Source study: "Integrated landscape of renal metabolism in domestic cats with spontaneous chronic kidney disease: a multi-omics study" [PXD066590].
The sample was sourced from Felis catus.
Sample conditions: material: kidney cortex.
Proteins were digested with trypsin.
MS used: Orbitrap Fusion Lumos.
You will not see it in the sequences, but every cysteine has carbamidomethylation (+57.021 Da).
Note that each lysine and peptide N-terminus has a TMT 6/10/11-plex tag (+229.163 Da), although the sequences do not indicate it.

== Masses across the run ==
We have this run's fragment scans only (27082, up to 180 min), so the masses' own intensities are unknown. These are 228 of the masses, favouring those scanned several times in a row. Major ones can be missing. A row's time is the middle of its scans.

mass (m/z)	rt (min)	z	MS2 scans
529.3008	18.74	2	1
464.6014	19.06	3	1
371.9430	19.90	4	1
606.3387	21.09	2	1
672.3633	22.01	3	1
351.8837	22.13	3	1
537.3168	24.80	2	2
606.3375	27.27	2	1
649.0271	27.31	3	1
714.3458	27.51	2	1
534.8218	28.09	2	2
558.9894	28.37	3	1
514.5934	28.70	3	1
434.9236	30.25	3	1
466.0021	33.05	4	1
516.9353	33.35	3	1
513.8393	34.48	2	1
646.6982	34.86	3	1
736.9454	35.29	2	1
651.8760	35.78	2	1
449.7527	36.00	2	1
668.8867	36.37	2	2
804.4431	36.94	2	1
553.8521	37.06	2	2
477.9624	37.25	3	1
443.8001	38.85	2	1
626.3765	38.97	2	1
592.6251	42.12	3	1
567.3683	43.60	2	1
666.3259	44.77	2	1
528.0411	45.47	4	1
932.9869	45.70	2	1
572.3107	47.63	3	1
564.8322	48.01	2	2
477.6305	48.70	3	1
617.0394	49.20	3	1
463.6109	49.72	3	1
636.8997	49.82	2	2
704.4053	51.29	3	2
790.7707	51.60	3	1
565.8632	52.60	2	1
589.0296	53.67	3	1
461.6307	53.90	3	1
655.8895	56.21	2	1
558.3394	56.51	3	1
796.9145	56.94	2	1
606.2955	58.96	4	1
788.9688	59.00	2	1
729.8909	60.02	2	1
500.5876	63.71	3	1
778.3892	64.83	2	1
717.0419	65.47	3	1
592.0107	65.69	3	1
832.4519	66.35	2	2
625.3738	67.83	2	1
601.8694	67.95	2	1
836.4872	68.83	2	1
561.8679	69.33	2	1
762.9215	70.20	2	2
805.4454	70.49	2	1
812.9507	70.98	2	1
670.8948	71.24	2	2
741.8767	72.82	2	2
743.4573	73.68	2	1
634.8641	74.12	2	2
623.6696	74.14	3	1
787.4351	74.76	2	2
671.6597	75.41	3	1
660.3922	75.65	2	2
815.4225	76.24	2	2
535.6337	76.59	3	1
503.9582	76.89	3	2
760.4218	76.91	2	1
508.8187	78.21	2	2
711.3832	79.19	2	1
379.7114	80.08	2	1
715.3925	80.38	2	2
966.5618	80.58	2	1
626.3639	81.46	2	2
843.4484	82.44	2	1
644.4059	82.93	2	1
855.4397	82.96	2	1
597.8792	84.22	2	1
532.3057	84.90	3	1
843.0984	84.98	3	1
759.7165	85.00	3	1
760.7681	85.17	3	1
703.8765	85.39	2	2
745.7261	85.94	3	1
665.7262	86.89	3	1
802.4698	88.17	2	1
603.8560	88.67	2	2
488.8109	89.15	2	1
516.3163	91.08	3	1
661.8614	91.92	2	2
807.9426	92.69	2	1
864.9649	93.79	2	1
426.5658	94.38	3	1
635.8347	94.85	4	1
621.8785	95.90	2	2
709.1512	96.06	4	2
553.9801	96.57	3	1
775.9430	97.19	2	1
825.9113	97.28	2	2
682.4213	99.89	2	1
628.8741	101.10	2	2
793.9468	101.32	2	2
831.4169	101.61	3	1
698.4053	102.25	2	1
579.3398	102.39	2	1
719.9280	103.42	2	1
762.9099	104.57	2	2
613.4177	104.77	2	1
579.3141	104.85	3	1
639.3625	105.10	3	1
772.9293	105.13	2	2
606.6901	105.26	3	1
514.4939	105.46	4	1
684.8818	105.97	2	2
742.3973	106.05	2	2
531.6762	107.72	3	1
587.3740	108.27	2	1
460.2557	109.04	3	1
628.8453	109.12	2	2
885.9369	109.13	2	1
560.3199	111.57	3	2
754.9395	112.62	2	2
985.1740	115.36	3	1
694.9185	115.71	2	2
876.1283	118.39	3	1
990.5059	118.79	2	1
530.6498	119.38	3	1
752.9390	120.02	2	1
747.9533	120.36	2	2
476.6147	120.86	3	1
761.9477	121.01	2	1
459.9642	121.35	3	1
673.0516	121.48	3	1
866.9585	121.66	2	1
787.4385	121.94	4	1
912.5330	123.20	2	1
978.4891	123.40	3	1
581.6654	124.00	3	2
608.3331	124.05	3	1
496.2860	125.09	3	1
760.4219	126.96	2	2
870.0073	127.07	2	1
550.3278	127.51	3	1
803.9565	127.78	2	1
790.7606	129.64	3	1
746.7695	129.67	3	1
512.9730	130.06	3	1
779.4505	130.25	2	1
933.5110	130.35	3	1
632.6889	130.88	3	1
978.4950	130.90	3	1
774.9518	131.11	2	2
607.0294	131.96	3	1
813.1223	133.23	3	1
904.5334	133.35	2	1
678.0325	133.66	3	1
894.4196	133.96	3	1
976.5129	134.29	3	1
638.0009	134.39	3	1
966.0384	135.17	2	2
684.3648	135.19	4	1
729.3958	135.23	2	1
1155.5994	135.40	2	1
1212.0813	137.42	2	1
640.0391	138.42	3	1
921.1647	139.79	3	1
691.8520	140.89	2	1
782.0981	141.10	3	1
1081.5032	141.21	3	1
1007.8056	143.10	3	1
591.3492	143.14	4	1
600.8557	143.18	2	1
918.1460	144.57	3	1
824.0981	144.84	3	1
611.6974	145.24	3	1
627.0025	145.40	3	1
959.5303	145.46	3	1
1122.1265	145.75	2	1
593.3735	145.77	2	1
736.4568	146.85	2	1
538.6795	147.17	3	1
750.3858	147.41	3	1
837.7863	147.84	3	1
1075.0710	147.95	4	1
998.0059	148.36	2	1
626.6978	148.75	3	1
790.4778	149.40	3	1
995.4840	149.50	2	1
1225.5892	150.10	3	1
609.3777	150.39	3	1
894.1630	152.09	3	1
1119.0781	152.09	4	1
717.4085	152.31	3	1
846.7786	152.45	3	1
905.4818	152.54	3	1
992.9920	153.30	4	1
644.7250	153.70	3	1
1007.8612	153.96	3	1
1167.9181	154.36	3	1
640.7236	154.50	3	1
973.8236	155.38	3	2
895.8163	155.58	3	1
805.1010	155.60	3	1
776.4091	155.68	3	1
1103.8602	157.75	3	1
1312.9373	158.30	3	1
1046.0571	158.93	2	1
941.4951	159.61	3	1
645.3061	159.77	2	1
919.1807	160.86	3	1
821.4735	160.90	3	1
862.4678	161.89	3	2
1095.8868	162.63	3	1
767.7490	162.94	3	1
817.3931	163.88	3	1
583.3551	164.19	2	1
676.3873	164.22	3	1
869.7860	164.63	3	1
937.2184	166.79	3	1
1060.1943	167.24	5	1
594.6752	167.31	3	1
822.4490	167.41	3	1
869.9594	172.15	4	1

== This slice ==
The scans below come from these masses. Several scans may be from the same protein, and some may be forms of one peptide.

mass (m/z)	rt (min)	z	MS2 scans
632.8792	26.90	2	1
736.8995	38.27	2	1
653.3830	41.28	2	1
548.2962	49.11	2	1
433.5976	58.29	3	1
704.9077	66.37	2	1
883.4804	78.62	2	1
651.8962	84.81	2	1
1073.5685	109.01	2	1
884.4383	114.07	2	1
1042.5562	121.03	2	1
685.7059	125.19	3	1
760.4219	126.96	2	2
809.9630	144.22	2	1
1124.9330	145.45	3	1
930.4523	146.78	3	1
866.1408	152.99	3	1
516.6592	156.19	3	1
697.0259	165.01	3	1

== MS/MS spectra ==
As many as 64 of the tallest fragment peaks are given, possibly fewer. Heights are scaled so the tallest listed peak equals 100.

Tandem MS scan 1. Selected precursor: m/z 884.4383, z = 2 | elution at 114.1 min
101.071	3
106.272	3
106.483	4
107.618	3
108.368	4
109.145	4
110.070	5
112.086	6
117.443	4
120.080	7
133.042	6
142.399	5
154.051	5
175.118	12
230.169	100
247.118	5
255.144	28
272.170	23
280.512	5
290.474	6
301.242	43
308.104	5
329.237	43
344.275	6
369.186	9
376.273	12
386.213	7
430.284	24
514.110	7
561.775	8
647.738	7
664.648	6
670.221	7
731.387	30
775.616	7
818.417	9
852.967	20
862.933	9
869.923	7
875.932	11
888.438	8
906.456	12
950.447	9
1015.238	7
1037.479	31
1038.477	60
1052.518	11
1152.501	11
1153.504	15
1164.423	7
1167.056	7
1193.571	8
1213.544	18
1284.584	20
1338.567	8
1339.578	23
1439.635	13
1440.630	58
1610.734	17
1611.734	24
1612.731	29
Ions assigned: 175.118 = y1 +R, 272.170 = y2 +P, 386.213 = y3 +N, 950.447 = y8, 1037.479 = y9 +S, 1152.501 = y10 +D, 1338.567 = y11 +W, 1439.635 = y12 +T, 329.237 = b1 +V, 430.284 = b2 +T, 731.387 = b4 +WD, 818.417 = b5 +S, 1052.518 = b7 +SF, 255.144 = y2-17, 369.186 = y3-17, 301.242 = a1, 112.086 = imm(R-17), 120.080 = imm(F), 133.042 = imm(C(cam)), 230.169 = cleaved tag, 1153.504 = y10 13C
Match: VTWDSSFCAVNPR - confident, 99%
Source protein: Coronin (A0ABI8A3Z4)

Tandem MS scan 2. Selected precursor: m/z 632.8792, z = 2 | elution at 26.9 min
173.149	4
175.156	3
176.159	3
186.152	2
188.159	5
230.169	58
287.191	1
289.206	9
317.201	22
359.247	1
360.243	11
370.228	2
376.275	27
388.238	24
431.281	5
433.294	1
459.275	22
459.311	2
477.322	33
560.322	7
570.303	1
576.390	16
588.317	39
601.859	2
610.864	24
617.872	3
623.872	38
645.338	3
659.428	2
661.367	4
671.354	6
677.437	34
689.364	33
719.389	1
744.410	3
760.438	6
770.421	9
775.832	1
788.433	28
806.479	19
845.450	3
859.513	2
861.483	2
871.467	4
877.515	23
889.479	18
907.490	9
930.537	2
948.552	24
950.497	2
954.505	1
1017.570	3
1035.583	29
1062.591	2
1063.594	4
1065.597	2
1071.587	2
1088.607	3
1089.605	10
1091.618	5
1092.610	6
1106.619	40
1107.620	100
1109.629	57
Ions assigned: 376.275 = y1 +K, 477.322 = y2 +T, 576.390 = y3 +V, 677.437 = y4 +T, 806.479 = y5 +E, 877.515 = y6 +A, 948.552 = y7 +A, 317.201 = b1 +S, 388.238 = b2 +A, 459.275 = b3 +A, 588.317 = b4 +E, 689.364 = b5 +T, 788.433 = b6 +V, 889.479 = b7 +T, 359.247 = y1-17, 459.311 = y2-18, 659.428 = y4-18, 859.513 = y6-18, 930.537 = y7-18, 370.228 = b2-18, 570.303 = b4-18, 671.354 = b5-18, 770.421 = b6-18, 871.467 = b7-18, 289.206 = a1, 360.243 = a2, 431.281 = a3, 560.322 = a4, 661.367 = a5, 760.438 = a6, 861.483 = a7, 623.872 = parent-18(2+), 230.169 = cleaved tag
Match: SAAETVTK - confident, 99%
Source protein: 10 kDa heat shock protein, mitochondrial (A0ABI7YC17)

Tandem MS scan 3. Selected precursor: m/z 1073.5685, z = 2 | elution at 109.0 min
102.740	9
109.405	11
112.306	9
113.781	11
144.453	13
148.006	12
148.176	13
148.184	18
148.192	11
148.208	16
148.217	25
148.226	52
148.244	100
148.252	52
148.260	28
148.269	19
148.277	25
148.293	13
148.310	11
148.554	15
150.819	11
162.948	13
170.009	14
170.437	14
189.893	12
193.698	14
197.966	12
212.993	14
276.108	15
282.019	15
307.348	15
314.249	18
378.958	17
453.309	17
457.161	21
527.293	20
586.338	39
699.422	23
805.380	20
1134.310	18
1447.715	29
Ions assigned: 805.380 = y9, 1447.715 = y16, 586.338 = b3 +NLE, 699.422 = b4 +L
Match: NLELLGGTVTNPGGSGTSSR - possible, 60%
Source protein: Syntaxin binding protein 2 (STXBP2, A0ABI8ABW8), if the peptide is right

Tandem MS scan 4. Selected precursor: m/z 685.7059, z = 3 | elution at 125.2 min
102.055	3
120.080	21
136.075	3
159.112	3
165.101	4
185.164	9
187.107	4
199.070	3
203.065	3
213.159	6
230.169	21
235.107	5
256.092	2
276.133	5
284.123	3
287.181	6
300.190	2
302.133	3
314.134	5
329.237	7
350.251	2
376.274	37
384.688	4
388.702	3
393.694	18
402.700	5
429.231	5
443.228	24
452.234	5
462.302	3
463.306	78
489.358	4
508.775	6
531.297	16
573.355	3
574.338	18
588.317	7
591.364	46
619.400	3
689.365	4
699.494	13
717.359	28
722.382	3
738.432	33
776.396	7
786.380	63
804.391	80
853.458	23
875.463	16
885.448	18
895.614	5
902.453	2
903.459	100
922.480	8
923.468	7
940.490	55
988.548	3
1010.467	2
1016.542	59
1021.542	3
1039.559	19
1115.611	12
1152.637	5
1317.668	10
Ions assigned: 376.274 = y1 +K, 463.306 = y2 +S, 591.364 = y3 +Q, 738.432 = y4 +F, 853.458 = y5 +D, 940.490 = y6 +S, 1039.559 = y7 +V, 1152.637 = y8 +L, 329.237 = b1 +V, 531.297 = b3 +SD, 588.317 = b4 +G, 717.359 = b5 +E, 804.391 = b6 +S, 903.459 = b7 +V, 1016.542 = b8 +L, 1115.611 = b9 +V, 1317.668 = b11 +SD, 573.355 = y3-18, 574.338 = y3-17, 287.181 = y3-18(2+), 922.480 = y6-18, 923.468 = y6-17, 1021.542 = y7-18, 786.380 = b6-18, 885.448 = b7-18, 689.365 = a5, 776.396 = a6, 875.463 = a7, 988.548 = a8, 159.112 = int. SV-28, 185.164 = int. VL-28, 187.107 = int. SV, 203.065 = int. SD, 213.159 = int. VL, 276.133 = int. FQ, 284.123 = int. VSD-18, 300.190 = int. SVL, 302.133 = int. VSD, 429.231 = int. ESVL, 102.055 = imm(E), 120.080 = imm(F), 230.169 = cleaved tag
Match: VSDGESVLVSDFQSK - confident, 99%
Source protein: PNPLA domain-containing protein (MMP23B, A0ABI7YDC0)

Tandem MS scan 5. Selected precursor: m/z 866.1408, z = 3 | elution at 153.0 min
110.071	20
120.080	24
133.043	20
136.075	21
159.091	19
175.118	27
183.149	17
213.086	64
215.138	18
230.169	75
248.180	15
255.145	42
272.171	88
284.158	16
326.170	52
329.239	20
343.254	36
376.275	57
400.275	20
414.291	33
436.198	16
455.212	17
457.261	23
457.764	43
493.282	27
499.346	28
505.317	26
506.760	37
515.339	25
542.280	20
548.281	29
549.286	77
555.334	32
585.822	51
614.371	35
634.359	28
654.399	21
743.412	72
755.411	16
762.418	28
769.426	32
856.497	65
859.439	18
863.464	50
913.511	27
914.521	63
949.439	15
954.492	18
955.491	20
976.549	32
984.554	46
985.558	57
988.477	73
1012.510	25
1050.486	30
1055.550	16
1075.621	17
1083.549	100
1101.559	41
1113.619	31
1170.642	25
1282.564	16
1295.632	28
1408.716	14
Ions assigned: 376.275 = y1 +K, 505.317 = y2 +E, 634.359 = y3 +E, 762.418 = y4 +Q, 863.464 = y5 +T, 976.549 = y6 +L, 1075.621 = y7 +V, 343.254 = b1 +L, 555.334 = b3 +PD, 654.399 = b4 +V, 769.426 = b5 +D, 955.491 = b7 +AD, 1012.510 = b8 +G, 1083.549 = b9 +A, 1295.632 = b11 +PD, 1408.716 = b12 +L, 1055.550 = a9, 326.170 = int. PDL, 230.169 = cleaved tag
Match: LPDVDADGAPDLLVLTQEEK - confident, 99%
Source protein: FAM234A/B beta-propeller domain-containing protein (FAM234A, A0ABI7WJM2)

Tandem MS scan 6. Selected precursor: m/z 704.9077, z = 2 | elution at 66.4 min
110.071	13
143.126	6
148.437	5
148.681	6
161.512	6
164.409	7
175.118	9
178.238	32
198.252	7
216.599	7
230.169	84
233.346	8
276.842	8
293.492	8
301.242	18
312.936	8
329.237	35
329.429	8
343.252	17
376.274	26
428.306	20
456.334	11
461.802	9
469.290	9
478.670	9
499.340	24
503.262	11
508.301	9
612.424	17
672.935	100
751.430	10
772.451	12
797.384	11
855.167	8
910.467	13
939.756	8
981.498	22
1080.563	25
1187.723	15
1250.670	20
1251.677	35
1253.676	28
Ions assigned: 376.274 = y1 +K, 797.384 = y4 +CTC, 910.467 = y5 +L, 981.498 = y6 +A, 1080.563 = y7 +V, 329.237 = b1 +V, 428.306 = b2 +V, 499.340 = b3 +A, 612.424 = b4 +L, 772.451 = b5 +C, 301.242 = a1, 230.169 = cleaved tag
Match: VVALCTCK - confident, 99%
Source protein: MLLT6, PHD finger containing (A0ABI7YNF9)

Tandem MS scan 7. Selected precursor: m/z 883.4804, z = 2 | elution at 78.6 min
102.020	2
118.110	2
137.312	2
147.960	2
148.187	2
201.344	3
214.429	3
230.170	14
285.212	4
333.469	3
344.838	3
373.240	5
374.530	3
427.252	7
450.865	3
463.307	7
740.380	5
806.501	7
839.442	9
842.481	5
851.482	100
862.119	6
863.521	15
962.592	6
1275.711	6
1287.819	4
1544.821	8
Ions assigned: 463.307 = y2 +SK, 806.501 = y5 +PFV, 863.521 = y6 +G, 962.592 = y7 +V, 1275.711 = y10 +PSE, 427.252 = b2-64, 740.380 = b5-64, 851.482 = parent-64(2+), 230.170 = cleaved tag
Match: M(ox)NPSEVGPFVSK - probable, 90%
Source protein: AU RNA binding methylglutaconyl-CoA hydratase (AUH, A0ABI7WX74)

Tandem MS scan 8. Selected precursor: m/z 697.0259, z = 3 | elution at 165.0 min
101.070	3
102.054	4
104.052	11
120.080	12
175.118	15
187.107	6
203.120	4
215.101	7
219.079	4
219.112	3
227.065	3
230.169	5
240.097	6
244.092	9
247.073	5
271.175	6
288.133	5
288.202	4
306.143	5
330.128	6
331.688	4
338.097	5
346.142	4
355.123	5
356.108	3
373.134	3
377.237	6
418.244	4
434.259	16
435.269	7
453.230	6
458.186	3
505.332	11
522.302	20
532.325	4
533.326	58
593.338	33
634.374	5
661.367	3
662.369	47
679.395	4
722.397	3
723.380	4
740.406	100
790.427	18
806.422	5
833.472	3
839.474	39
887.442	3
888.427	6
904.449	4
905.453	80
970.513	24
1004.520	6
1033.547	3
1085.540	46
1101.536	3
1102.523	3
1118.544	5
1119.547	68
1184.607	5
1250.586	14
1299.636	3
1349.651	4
Ions assigned: 175.118 = y1 +R, 288.202 = y2 +I, 435.269 = y3 +F, 522.302 = y4 +S, 593.338 = y5 +A, 740.406 = y6 +F, 839.474 = y7 +V, 970.513 = y8 +M, 1085.540 = y9 +D, 1184.607 = y10 +V, 1299.636 = y11 +D, 377.237 = b1 +F, 434.259 = b2 +G, 533.326 = b3 +V, 662.369 = b4 +E, 790.427 = b5 +Q, 905.453 = b6 +D, 1004.520 = b7 +V, 1119.547 = b8 +D, 1250.586 = b9 +M, 1349.651 = b10 +V, 271.175 = y2-17, 418.244 = y3-17, 722.397 = y6-18, 723.380 = y6-17, 887.442 = b6-18, 888.427 = b6-17, 1101.536 = b8-18, 1102.523 = b8-17, 505.332 = a3, 634.374 = a4, 187.107 = int. DV-28, 215.101 = int. DV, 219.079 = int. DM-28, 219.112 = int. FA, 244.092 = int. QD, 247.073 = int. DM, 288.133 = int. FAS-18, 306.143 = int. FAS, 330.128 = int. DVD, 346.142 = int. VDM, 355.123 = int. EQD-18, 373.134 = int. EQD, 458.186 = int. QDVD, 101.070 = imm(Q), 102.054 = imm(E), 104.052 = imm(M), 120.080 = imm(F), 230.169 = cleaved tag
Match: FGVEQDVDMVFASFIR - confident, 99%
Source protein: Pyruvate kinase PKM (PKM, P11979)

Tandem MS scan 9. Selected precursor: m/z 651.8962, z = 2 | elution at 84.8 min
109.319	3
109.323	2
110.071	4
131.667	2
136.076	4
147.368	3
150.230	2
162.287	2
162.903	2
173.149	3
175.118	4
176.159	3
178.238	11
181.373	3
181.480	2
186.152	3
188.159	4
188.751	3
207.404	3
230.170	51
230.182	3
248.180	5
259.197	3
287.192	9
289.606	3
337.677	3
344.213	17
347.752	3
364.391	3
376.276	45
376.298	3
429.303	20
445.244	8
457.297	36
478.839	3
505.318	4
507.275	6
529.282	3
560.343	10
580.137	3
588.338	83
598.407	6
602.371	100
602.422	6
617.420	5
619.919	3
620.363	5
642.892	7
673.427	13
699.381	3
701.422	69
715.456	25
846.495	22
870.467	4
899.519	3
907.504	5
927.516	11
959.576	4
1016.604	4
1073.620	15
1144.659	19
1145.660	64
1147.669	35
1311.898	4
Ions assigned: 376.276 = y1 +K, 505.318 = y2 +E, 602.371 = y3 +P, 715.456 = y4 +L, 846.495 = y5 +M, 959.576 = y6 +I, 1016.604 = y7 +G, 287.192 = b1 +G, 344.213 = b2 +G, 457.297 = b3 +I, 588.338 = b4 +M, 701.422 = b5 +L, 927.516 = b7 +PE, 259.197 = a1, 429.303 = a3, 560.343 = a4, 673.427 = a5, 899.519 = a7, 642.892 = parent-18(2+), 230.170 = cleaved tag
Match: GGIMLPEK - confident, 99%
Source protein: 10 kDa heat shock protein, mitochondrial (A0ABI7YC17)

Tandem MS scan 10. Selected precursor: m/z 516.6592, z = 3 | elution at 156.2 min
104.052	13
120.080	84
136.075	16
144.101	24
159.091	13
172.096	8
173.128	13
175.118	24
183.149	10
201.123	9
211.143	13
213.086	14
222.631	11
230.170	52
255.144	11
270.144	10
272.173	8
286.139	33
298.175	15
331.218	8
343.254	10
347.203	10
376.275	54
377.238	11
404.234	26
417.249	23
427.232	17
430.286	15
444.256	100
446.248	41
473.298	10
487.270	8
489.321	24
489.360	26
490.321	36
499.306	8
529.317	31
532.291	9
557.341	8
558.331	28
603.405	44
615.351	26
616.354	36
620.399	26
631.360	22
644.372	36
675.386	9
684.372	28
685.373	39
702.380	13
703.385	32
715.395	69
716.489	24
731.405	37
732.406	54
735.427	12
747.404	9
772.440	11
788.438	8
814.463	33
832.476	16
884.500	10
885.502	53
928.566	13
Ions assigned: 376.275 = y1 +K, 489.360 = y2 +L, 620.399 = y3 +M, 735.427 = y4 +D, 832.476 = y5 +P, 377.238 = b1 +F, 490.321 = b2 +L, 603.405 = b3 +I, 716.489 = b4 +L, 928.566 = b6 +PD, 814.463 = y5-18, 104.052 = imm(M), 120.080 = imm(F), 230.170 = cleaved tag
Match: FLILPDMLK - confident, 99%
Source protein: Small nuclear ribonucleoprotein Sm D3 (SNRPD3, A0ABI7Z3C8)

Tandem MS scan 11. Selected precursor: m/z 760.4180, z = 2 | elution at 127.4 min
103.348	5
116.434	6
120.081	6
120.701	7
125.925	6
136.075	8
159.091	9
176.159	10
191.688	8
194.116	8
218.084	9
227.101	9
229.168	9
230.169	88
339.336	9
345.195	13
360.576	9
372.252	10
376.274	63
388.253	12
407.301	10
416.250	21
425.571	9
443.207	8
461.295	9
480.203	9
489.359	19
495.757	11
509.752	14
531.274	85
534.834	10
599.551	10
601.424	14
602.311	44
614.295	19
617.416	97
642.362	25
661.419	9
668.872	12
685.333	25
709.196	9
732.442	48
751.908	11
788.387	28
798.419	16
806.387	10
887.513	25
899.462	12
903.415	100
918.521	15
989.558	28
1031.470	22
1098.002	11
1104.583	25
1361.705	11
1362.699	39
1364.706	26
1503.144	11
Ions assigned: 376.274 = y1 +K, 489.359 = y2 +L, 617.416 = y3 +Q, 732.442 = y4 +N(deam), 918.521 = y5 +W, 989.558 = y6 +A, 1104.583 = y7 +D, 416.250 = b1 +W, 531.274 = b2 +D, 602.311 = b3 +A, 788.387 = b4 +W, 903.415 = b5 +N(deam), 1031.470 = b6 +Q, 388.253 = a1, 751.908 = parent-17(2+), 159.091 = imm(W), 230.169 = cleaved tag
Match: WDAWN(deam)QLK - confident, 99%
Source protein: Acyl-CoA-binding protein (REEP5, A0ABI7WN12)

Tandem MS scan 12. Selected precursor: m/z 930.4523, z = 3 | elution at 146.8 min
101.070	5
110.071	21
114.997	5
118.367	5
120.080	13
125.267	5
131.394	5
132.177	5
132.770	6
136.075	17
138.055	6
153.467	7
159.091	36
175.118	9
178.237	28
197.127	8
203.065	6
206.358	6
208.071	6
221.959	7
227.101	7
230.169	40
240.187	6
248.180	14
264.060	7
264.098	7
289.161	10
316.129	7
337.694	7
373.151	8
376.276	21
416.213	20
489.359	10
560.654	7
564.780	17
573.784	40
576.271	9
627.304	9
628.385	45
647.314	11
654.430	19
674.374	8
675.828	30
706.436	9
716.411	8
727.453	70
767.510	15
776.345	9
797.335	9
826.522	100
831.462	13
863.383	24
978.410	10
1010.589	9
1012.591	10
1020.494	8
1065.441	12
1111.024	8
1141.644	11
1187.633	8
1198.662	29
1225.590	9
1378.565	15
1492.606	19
Ions assigned: 175.118 = y1 +R, 289.161 = y3 +GG, 576.271 = y6 +TGE, 647.314 = y7 +A, 776.345 = y8 +E, 863.383 = y9 +S, 978.410 = y10 +D, 1065.441 = y11 +S, 1378.565 = y14 +PES, 1492.606 = y16 +GG, 628.385 = b4, 727.453 = b5 +V, 826.522 = b6 +V, 1012.591 = b7 +W, 1141.644 = b8 +E, 1198.662 = b9 +G, 203.065 = int. SD, 227.101 = int. PE, 316.129 = int. WE, 373.151 = int. WEG, 159.091 = imm(W), 230.169 = cleaved tag
Match: GIVEVVWEGVGGPESSDSEATGEGGR - confident, 99%
Source protein: Paralemmin 3 (PALM3, A0ABI8ASW0)

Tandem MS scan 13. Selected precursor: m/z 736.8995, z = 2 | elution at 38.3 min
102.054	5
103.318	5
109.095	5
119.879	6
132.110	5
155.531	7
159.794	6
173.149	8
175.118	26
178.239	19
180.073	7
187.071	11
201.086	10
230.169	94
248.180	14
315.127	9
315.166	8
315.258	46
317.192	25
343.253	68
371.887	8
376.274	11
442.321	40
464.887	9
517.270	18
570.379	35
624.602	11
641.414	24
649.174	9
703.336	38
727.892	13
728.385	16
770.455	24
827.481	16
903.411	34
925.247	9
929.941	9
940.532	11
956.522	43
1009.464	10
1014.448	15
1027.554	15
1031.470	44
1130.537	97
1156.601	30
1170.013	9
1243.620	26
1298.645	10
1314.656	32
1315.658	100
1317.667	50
Ions assigned: 175.118 = y1 +R, 317.192 = y3 +AA, 517.270 = y5 +AE, 703.336 = y7 +GE, 903.411 = y9 +AE, 1031.470 = y10 +Q, 1130.537 = y11 +V, 343.253 = b1 +I, 442.321 = b2 +V, 570.379 = b3 +Q, 641.414 = b4 +A, 770.455 = b5 +E, 827.481 = b6 +G, 956.522 = b7 +E, 1027.554 = b8 +A, 1156.601 = b9 +E, 1014.448 = y10-17, 315.258 = a1, 727.892 = parent-18(2+), 728.385 = parent-17(2+), 187.071 = int. EG, 201.086 = int. AE, 102.054 = imm(E), 230.169 = cleaved tag
Match: IVQAEGEAEAAR - confident, 99%
Source protein: Prohibitin (PHB2, A0ABI7YQ03)

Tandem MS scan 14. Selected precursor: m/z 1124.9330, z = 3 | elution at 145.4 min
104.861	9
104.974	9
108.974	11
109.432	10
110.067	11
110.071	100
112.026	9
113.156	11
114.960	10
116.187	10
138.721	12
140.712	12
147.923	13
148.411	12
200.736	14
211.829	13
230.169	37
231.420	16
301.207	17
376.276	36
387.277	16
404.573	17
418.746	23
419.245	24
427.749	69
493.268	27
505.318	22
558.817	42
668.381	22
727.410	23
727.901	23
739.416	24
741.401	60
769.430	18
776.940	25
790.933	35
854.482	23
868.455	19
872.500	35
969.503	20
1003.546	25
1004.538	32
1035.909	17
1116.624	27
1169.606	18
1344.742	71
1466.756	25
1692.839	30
Ions assigned: none
Match: unidentified

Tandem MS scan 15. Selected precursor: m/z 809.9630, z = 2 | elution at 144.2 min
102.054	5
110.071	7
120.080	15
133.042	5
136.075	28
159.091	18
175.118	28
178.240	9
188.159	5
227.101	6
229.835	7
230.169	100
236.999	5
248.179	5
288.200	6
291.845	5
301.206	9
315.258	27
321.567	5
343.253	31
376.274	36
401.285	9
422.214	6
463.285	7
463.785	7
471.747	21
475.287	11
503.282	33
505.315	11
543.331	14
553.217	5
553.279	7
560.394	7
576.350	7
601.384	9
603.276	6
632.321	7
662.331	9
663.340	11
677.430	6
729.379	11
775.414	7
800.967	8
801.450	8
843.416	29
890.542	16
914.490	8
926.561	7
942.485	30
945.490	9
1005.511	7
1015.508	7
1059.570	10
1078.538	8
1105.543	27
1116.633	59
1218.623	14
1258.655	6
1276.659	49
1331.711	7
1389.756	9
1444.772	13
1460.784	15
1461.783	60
Ions assigned: 175.118 = y1 +R, 288.200 = y2 +I, 401.285 = y3 +L, 677.430 = y5 +YL, 890.542 = y7 +NV, 1116.633 = y9 +PE, 1276.659 = y10 +C, 343.253 = b1 +L, 503.282 = b2 +C, 729.379 = b4 +PE, 843.416 = b5 +N, 942.485 = b6 +V, 1105.543 = b7 +Y, 1218.623 = b8 +L, 1331.711 = b9 +L, 1258.655 = y10-18, 315.258 = a1, 475.287 = a2, 914.490 = a6, 801.450 = parent-17(2+), 227.101 = int. PE, 603.276 = int. PENVY, 102.054 = imm(E), 133.042 = imm(C(cam)), 136.075 = imm(Y), 230.169 = cleaved tag
Match: LCPENVYLLIR - confident, 99%
Source protein: PNPLA domain-containing protein (MMP23B, A0ABI7YDC0)

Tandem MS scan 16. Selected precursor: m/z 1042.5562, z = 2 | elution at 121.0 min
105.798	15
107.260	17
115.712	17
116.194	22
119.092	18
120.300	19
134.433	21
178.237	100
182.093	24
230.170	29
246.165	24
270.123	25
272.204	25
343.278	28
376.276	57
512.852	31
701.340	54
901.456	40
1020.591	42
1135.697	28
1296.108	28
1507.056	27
Ions assigned: 376.276 = y1 +K, 1020.591 = y7, 701.340 = b6, 901.456 = b8 +SL, 230.170 = cleaved tag
Match: GGGQGDSLYPVGYLDK - probable, 90%
Source protein: ER membrane protein complex subunit 4 (EMC4, A0ABI7Z673)

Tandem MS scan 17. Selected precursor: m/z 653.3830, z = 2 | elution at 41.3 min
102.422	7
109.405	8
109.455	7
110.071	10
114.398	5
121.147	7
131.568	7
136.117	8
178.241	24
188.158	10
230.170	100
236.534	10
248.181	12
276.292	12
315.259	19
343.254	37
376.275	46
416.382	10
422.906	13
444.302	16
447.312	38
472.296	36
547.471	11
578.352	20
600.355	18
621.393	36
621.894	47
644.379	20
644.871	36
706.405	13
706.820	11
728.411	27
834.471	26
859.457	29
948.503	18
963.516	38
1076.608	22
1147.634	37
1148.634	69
Ions assigned: 376.275 = y1 +K, 447.312 = y2 +A, 578.352 = y3 +M, 706.405 = y4 +Q, 834.471 = y5 +Q, 963.516 = y6 +E, 343.254 = b1 +L, 472.296 = b2 +E, 600.355 = b3 +Q, 728.411 = b4 +Q, 859.457 = b5 +M, 315.259 = a1, 444.302 = a2, 644.379 = parent-18(2+), 644.871 = parent-17(2+), 230.170 = cleaved tag
Match: LEQQMAK - confident, 99%
Source protein: Coronin (A0ABI8A3Z4)

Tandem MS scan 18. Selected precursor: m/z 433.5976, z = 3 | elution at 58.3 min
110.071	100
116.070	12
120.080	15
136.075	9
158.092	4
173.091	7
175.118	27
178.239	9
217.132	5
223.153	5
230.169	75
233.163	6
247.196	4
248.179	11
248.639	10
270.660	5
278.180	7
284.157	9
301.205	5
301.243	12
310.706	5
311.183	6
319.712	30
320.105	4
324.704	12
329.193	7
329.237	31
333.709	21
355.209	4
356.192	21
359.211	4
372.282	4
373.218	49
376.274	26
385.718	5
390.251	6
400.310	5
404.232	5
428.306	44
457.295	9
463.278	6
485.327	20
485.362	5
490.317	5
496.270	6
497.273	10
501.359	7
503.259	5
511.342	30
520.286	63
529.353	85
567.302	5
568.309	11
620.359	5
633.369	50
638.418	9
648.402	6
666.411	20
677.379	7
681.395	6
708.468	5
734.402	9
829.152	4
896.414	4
Ions assigned: 175.118 = y1 +R, 373.218 = y3 +PT, 520.286 = y4 +F, 633.369 = y5 +L, 385.718 = y6(2+) +H, 329.237 = b1 +V, 428.306 = b2 +V, 529.353 = b3 +T, 666.411 = b4 +H, 333.709 = b4(2+), 390.251 = b5(2+) +L, 158.092 = y1-17, 355.209 = y3-18, 356.192 = y3-17, 503.259 = y4-17, 511.342 = b3-18, 648.402 = b4-18, 324.704 = b4-18(2+), 301.243 = a1, 400.310 = a2, 501.359 = a3, 638.418 = a4, 110.071 = imm(H), 120.080 = imm(F), 230.169 = cleaved tag
Match: VVTHLFPTR - confident, 99%
Source protein: PNPLA domain-containing protein (MMP23B, A0ABI7YDC0)

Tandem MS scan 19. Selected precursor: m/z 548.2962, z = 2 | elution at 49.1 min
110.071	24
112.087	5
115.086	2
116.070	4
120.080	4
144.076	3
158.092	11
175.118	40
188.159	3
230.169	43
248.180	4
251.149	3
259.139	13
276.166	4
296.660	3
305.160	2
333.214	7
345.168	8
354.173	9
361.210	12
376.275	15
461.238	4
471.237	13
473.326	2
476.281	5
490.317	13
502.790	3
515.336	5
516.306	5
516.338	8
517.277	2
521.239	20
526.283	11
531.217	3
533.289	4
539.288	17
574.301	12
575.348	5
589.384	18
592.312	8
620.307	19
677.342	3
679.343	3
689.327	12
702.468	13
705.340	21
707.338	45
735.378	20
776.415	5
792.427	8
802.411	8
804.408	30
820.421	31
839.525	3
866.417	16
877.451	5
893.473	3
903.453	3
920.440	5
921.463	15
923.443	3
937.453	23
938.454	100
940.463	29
Ions assigned: 175.118 = y1 +R, 276.166 = y2 +T, 476.281 = y4 +SL, 575.348 = y5 +V, 735.378 = y6 +C, 361.210 = b1 +M, 521.239 = b2 +C, 620.307 = b3 +V, 707.338 = b4 +S, 820.421 = b5 +L, 921.463 = b6 +T, 158.092 = y1-17, 259.139 = y2-17, 689.327 = b4-18, 802.411 = b5-18, 903.453 = b6-18, 333.214 = a1, 592.312 = a3, 679.343 = a4, 792.427 = a5, 893.473 = a6, 539.288 = parent-18(2+), 112.087 = imm(R-17), 230.169 = cleaved tag
Match: MCVSLTR - confident, 99%
Source protein: PNPLA domain-containing protein (MMP23B, A0ABI7YDC0)
Probably co-isolated: SQEMVHLVNK, 3+, precursor 548.32. Ions: 376.275 = y1, 490.317 = y2, 574.301 = b3, 589.384 = y3, 702.468 = y4, 705.340 = b4, 804.408 = b5, 839.525 = y5

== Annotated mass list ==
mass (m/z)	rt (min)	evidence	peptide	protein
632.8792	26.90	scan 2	SAAETVTK	10 kDa heat shock protein, mitochondrial (A0ABI7YC17)
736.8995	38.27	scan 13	IVQAEGEAEAAR	PHB2
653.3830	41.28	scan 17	LEQQMAK	Coronin (A0ABI8A3Z4)
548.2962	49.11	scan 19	MCVSLTR	MMP23B
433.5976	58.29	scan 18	VVTHLFPTR	MMP23B
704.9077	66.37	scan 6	VVALCTCK	MLLT6, PHD finger containing (A0ABI7YNF9)
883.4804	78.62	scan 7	M(ox)NPSEVGPFVSK	AUH
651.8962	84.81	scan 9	GGIMLPEK	10 kDa heat shock protein, mitochondrial (A0ABI7YC17)
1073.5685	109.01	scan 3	NLELLGGTVTNPGGSGTSSR (uncertain)	STXBP2, if the peptide is right
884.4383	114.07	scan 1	VTWDSSFCAVNPR	Coronin (A0ABI8A3Z4)
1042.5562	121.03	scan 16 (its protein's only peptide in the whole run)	GGGQGDSLYPVGYLDK	EMC4 (rests on one peptide)
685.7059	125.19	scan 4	VSDGESVLVSDFQSK	MMP23B
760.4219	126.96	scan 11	WDAWN(deam)QLK	REEP5
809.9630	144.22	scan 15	LCPENVYLLIR	MMP23B
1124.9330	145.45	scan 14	unknown	-
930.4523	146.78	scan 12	GIVEVVWEGVGGPESSDSEATGEGGR	PALM3
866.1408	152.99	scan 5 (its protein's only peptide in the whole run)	LPDVDADGAPDLLVLTQEEK	FAM234A (rests on one peptide)
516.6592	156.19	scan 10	FLILPDMLK	SNRPD3
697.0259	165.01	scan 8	FGVEQDVDMVFASFIR	PKM

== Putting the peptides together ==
- Scans 1 and 17: 2 peptides of Coronin (A0ABI8A3Z4). These scans cover residues 153-165 and 586-592 of its 595 residues.
- Scans 2 and 9: 2 peptides of 10 kDa heat shock protein, mitochondrial (A0ABI7YC17). These scans cover residues 152-167 of its 233 residues.
- Scans 4, 15, 18 and 19: 4 peptides of PNPLA domain-containing protein (MMP23B, A0ABI7YDC0). These scans cover residues 254-275, 354-364 and 535-543 of its 596 residues.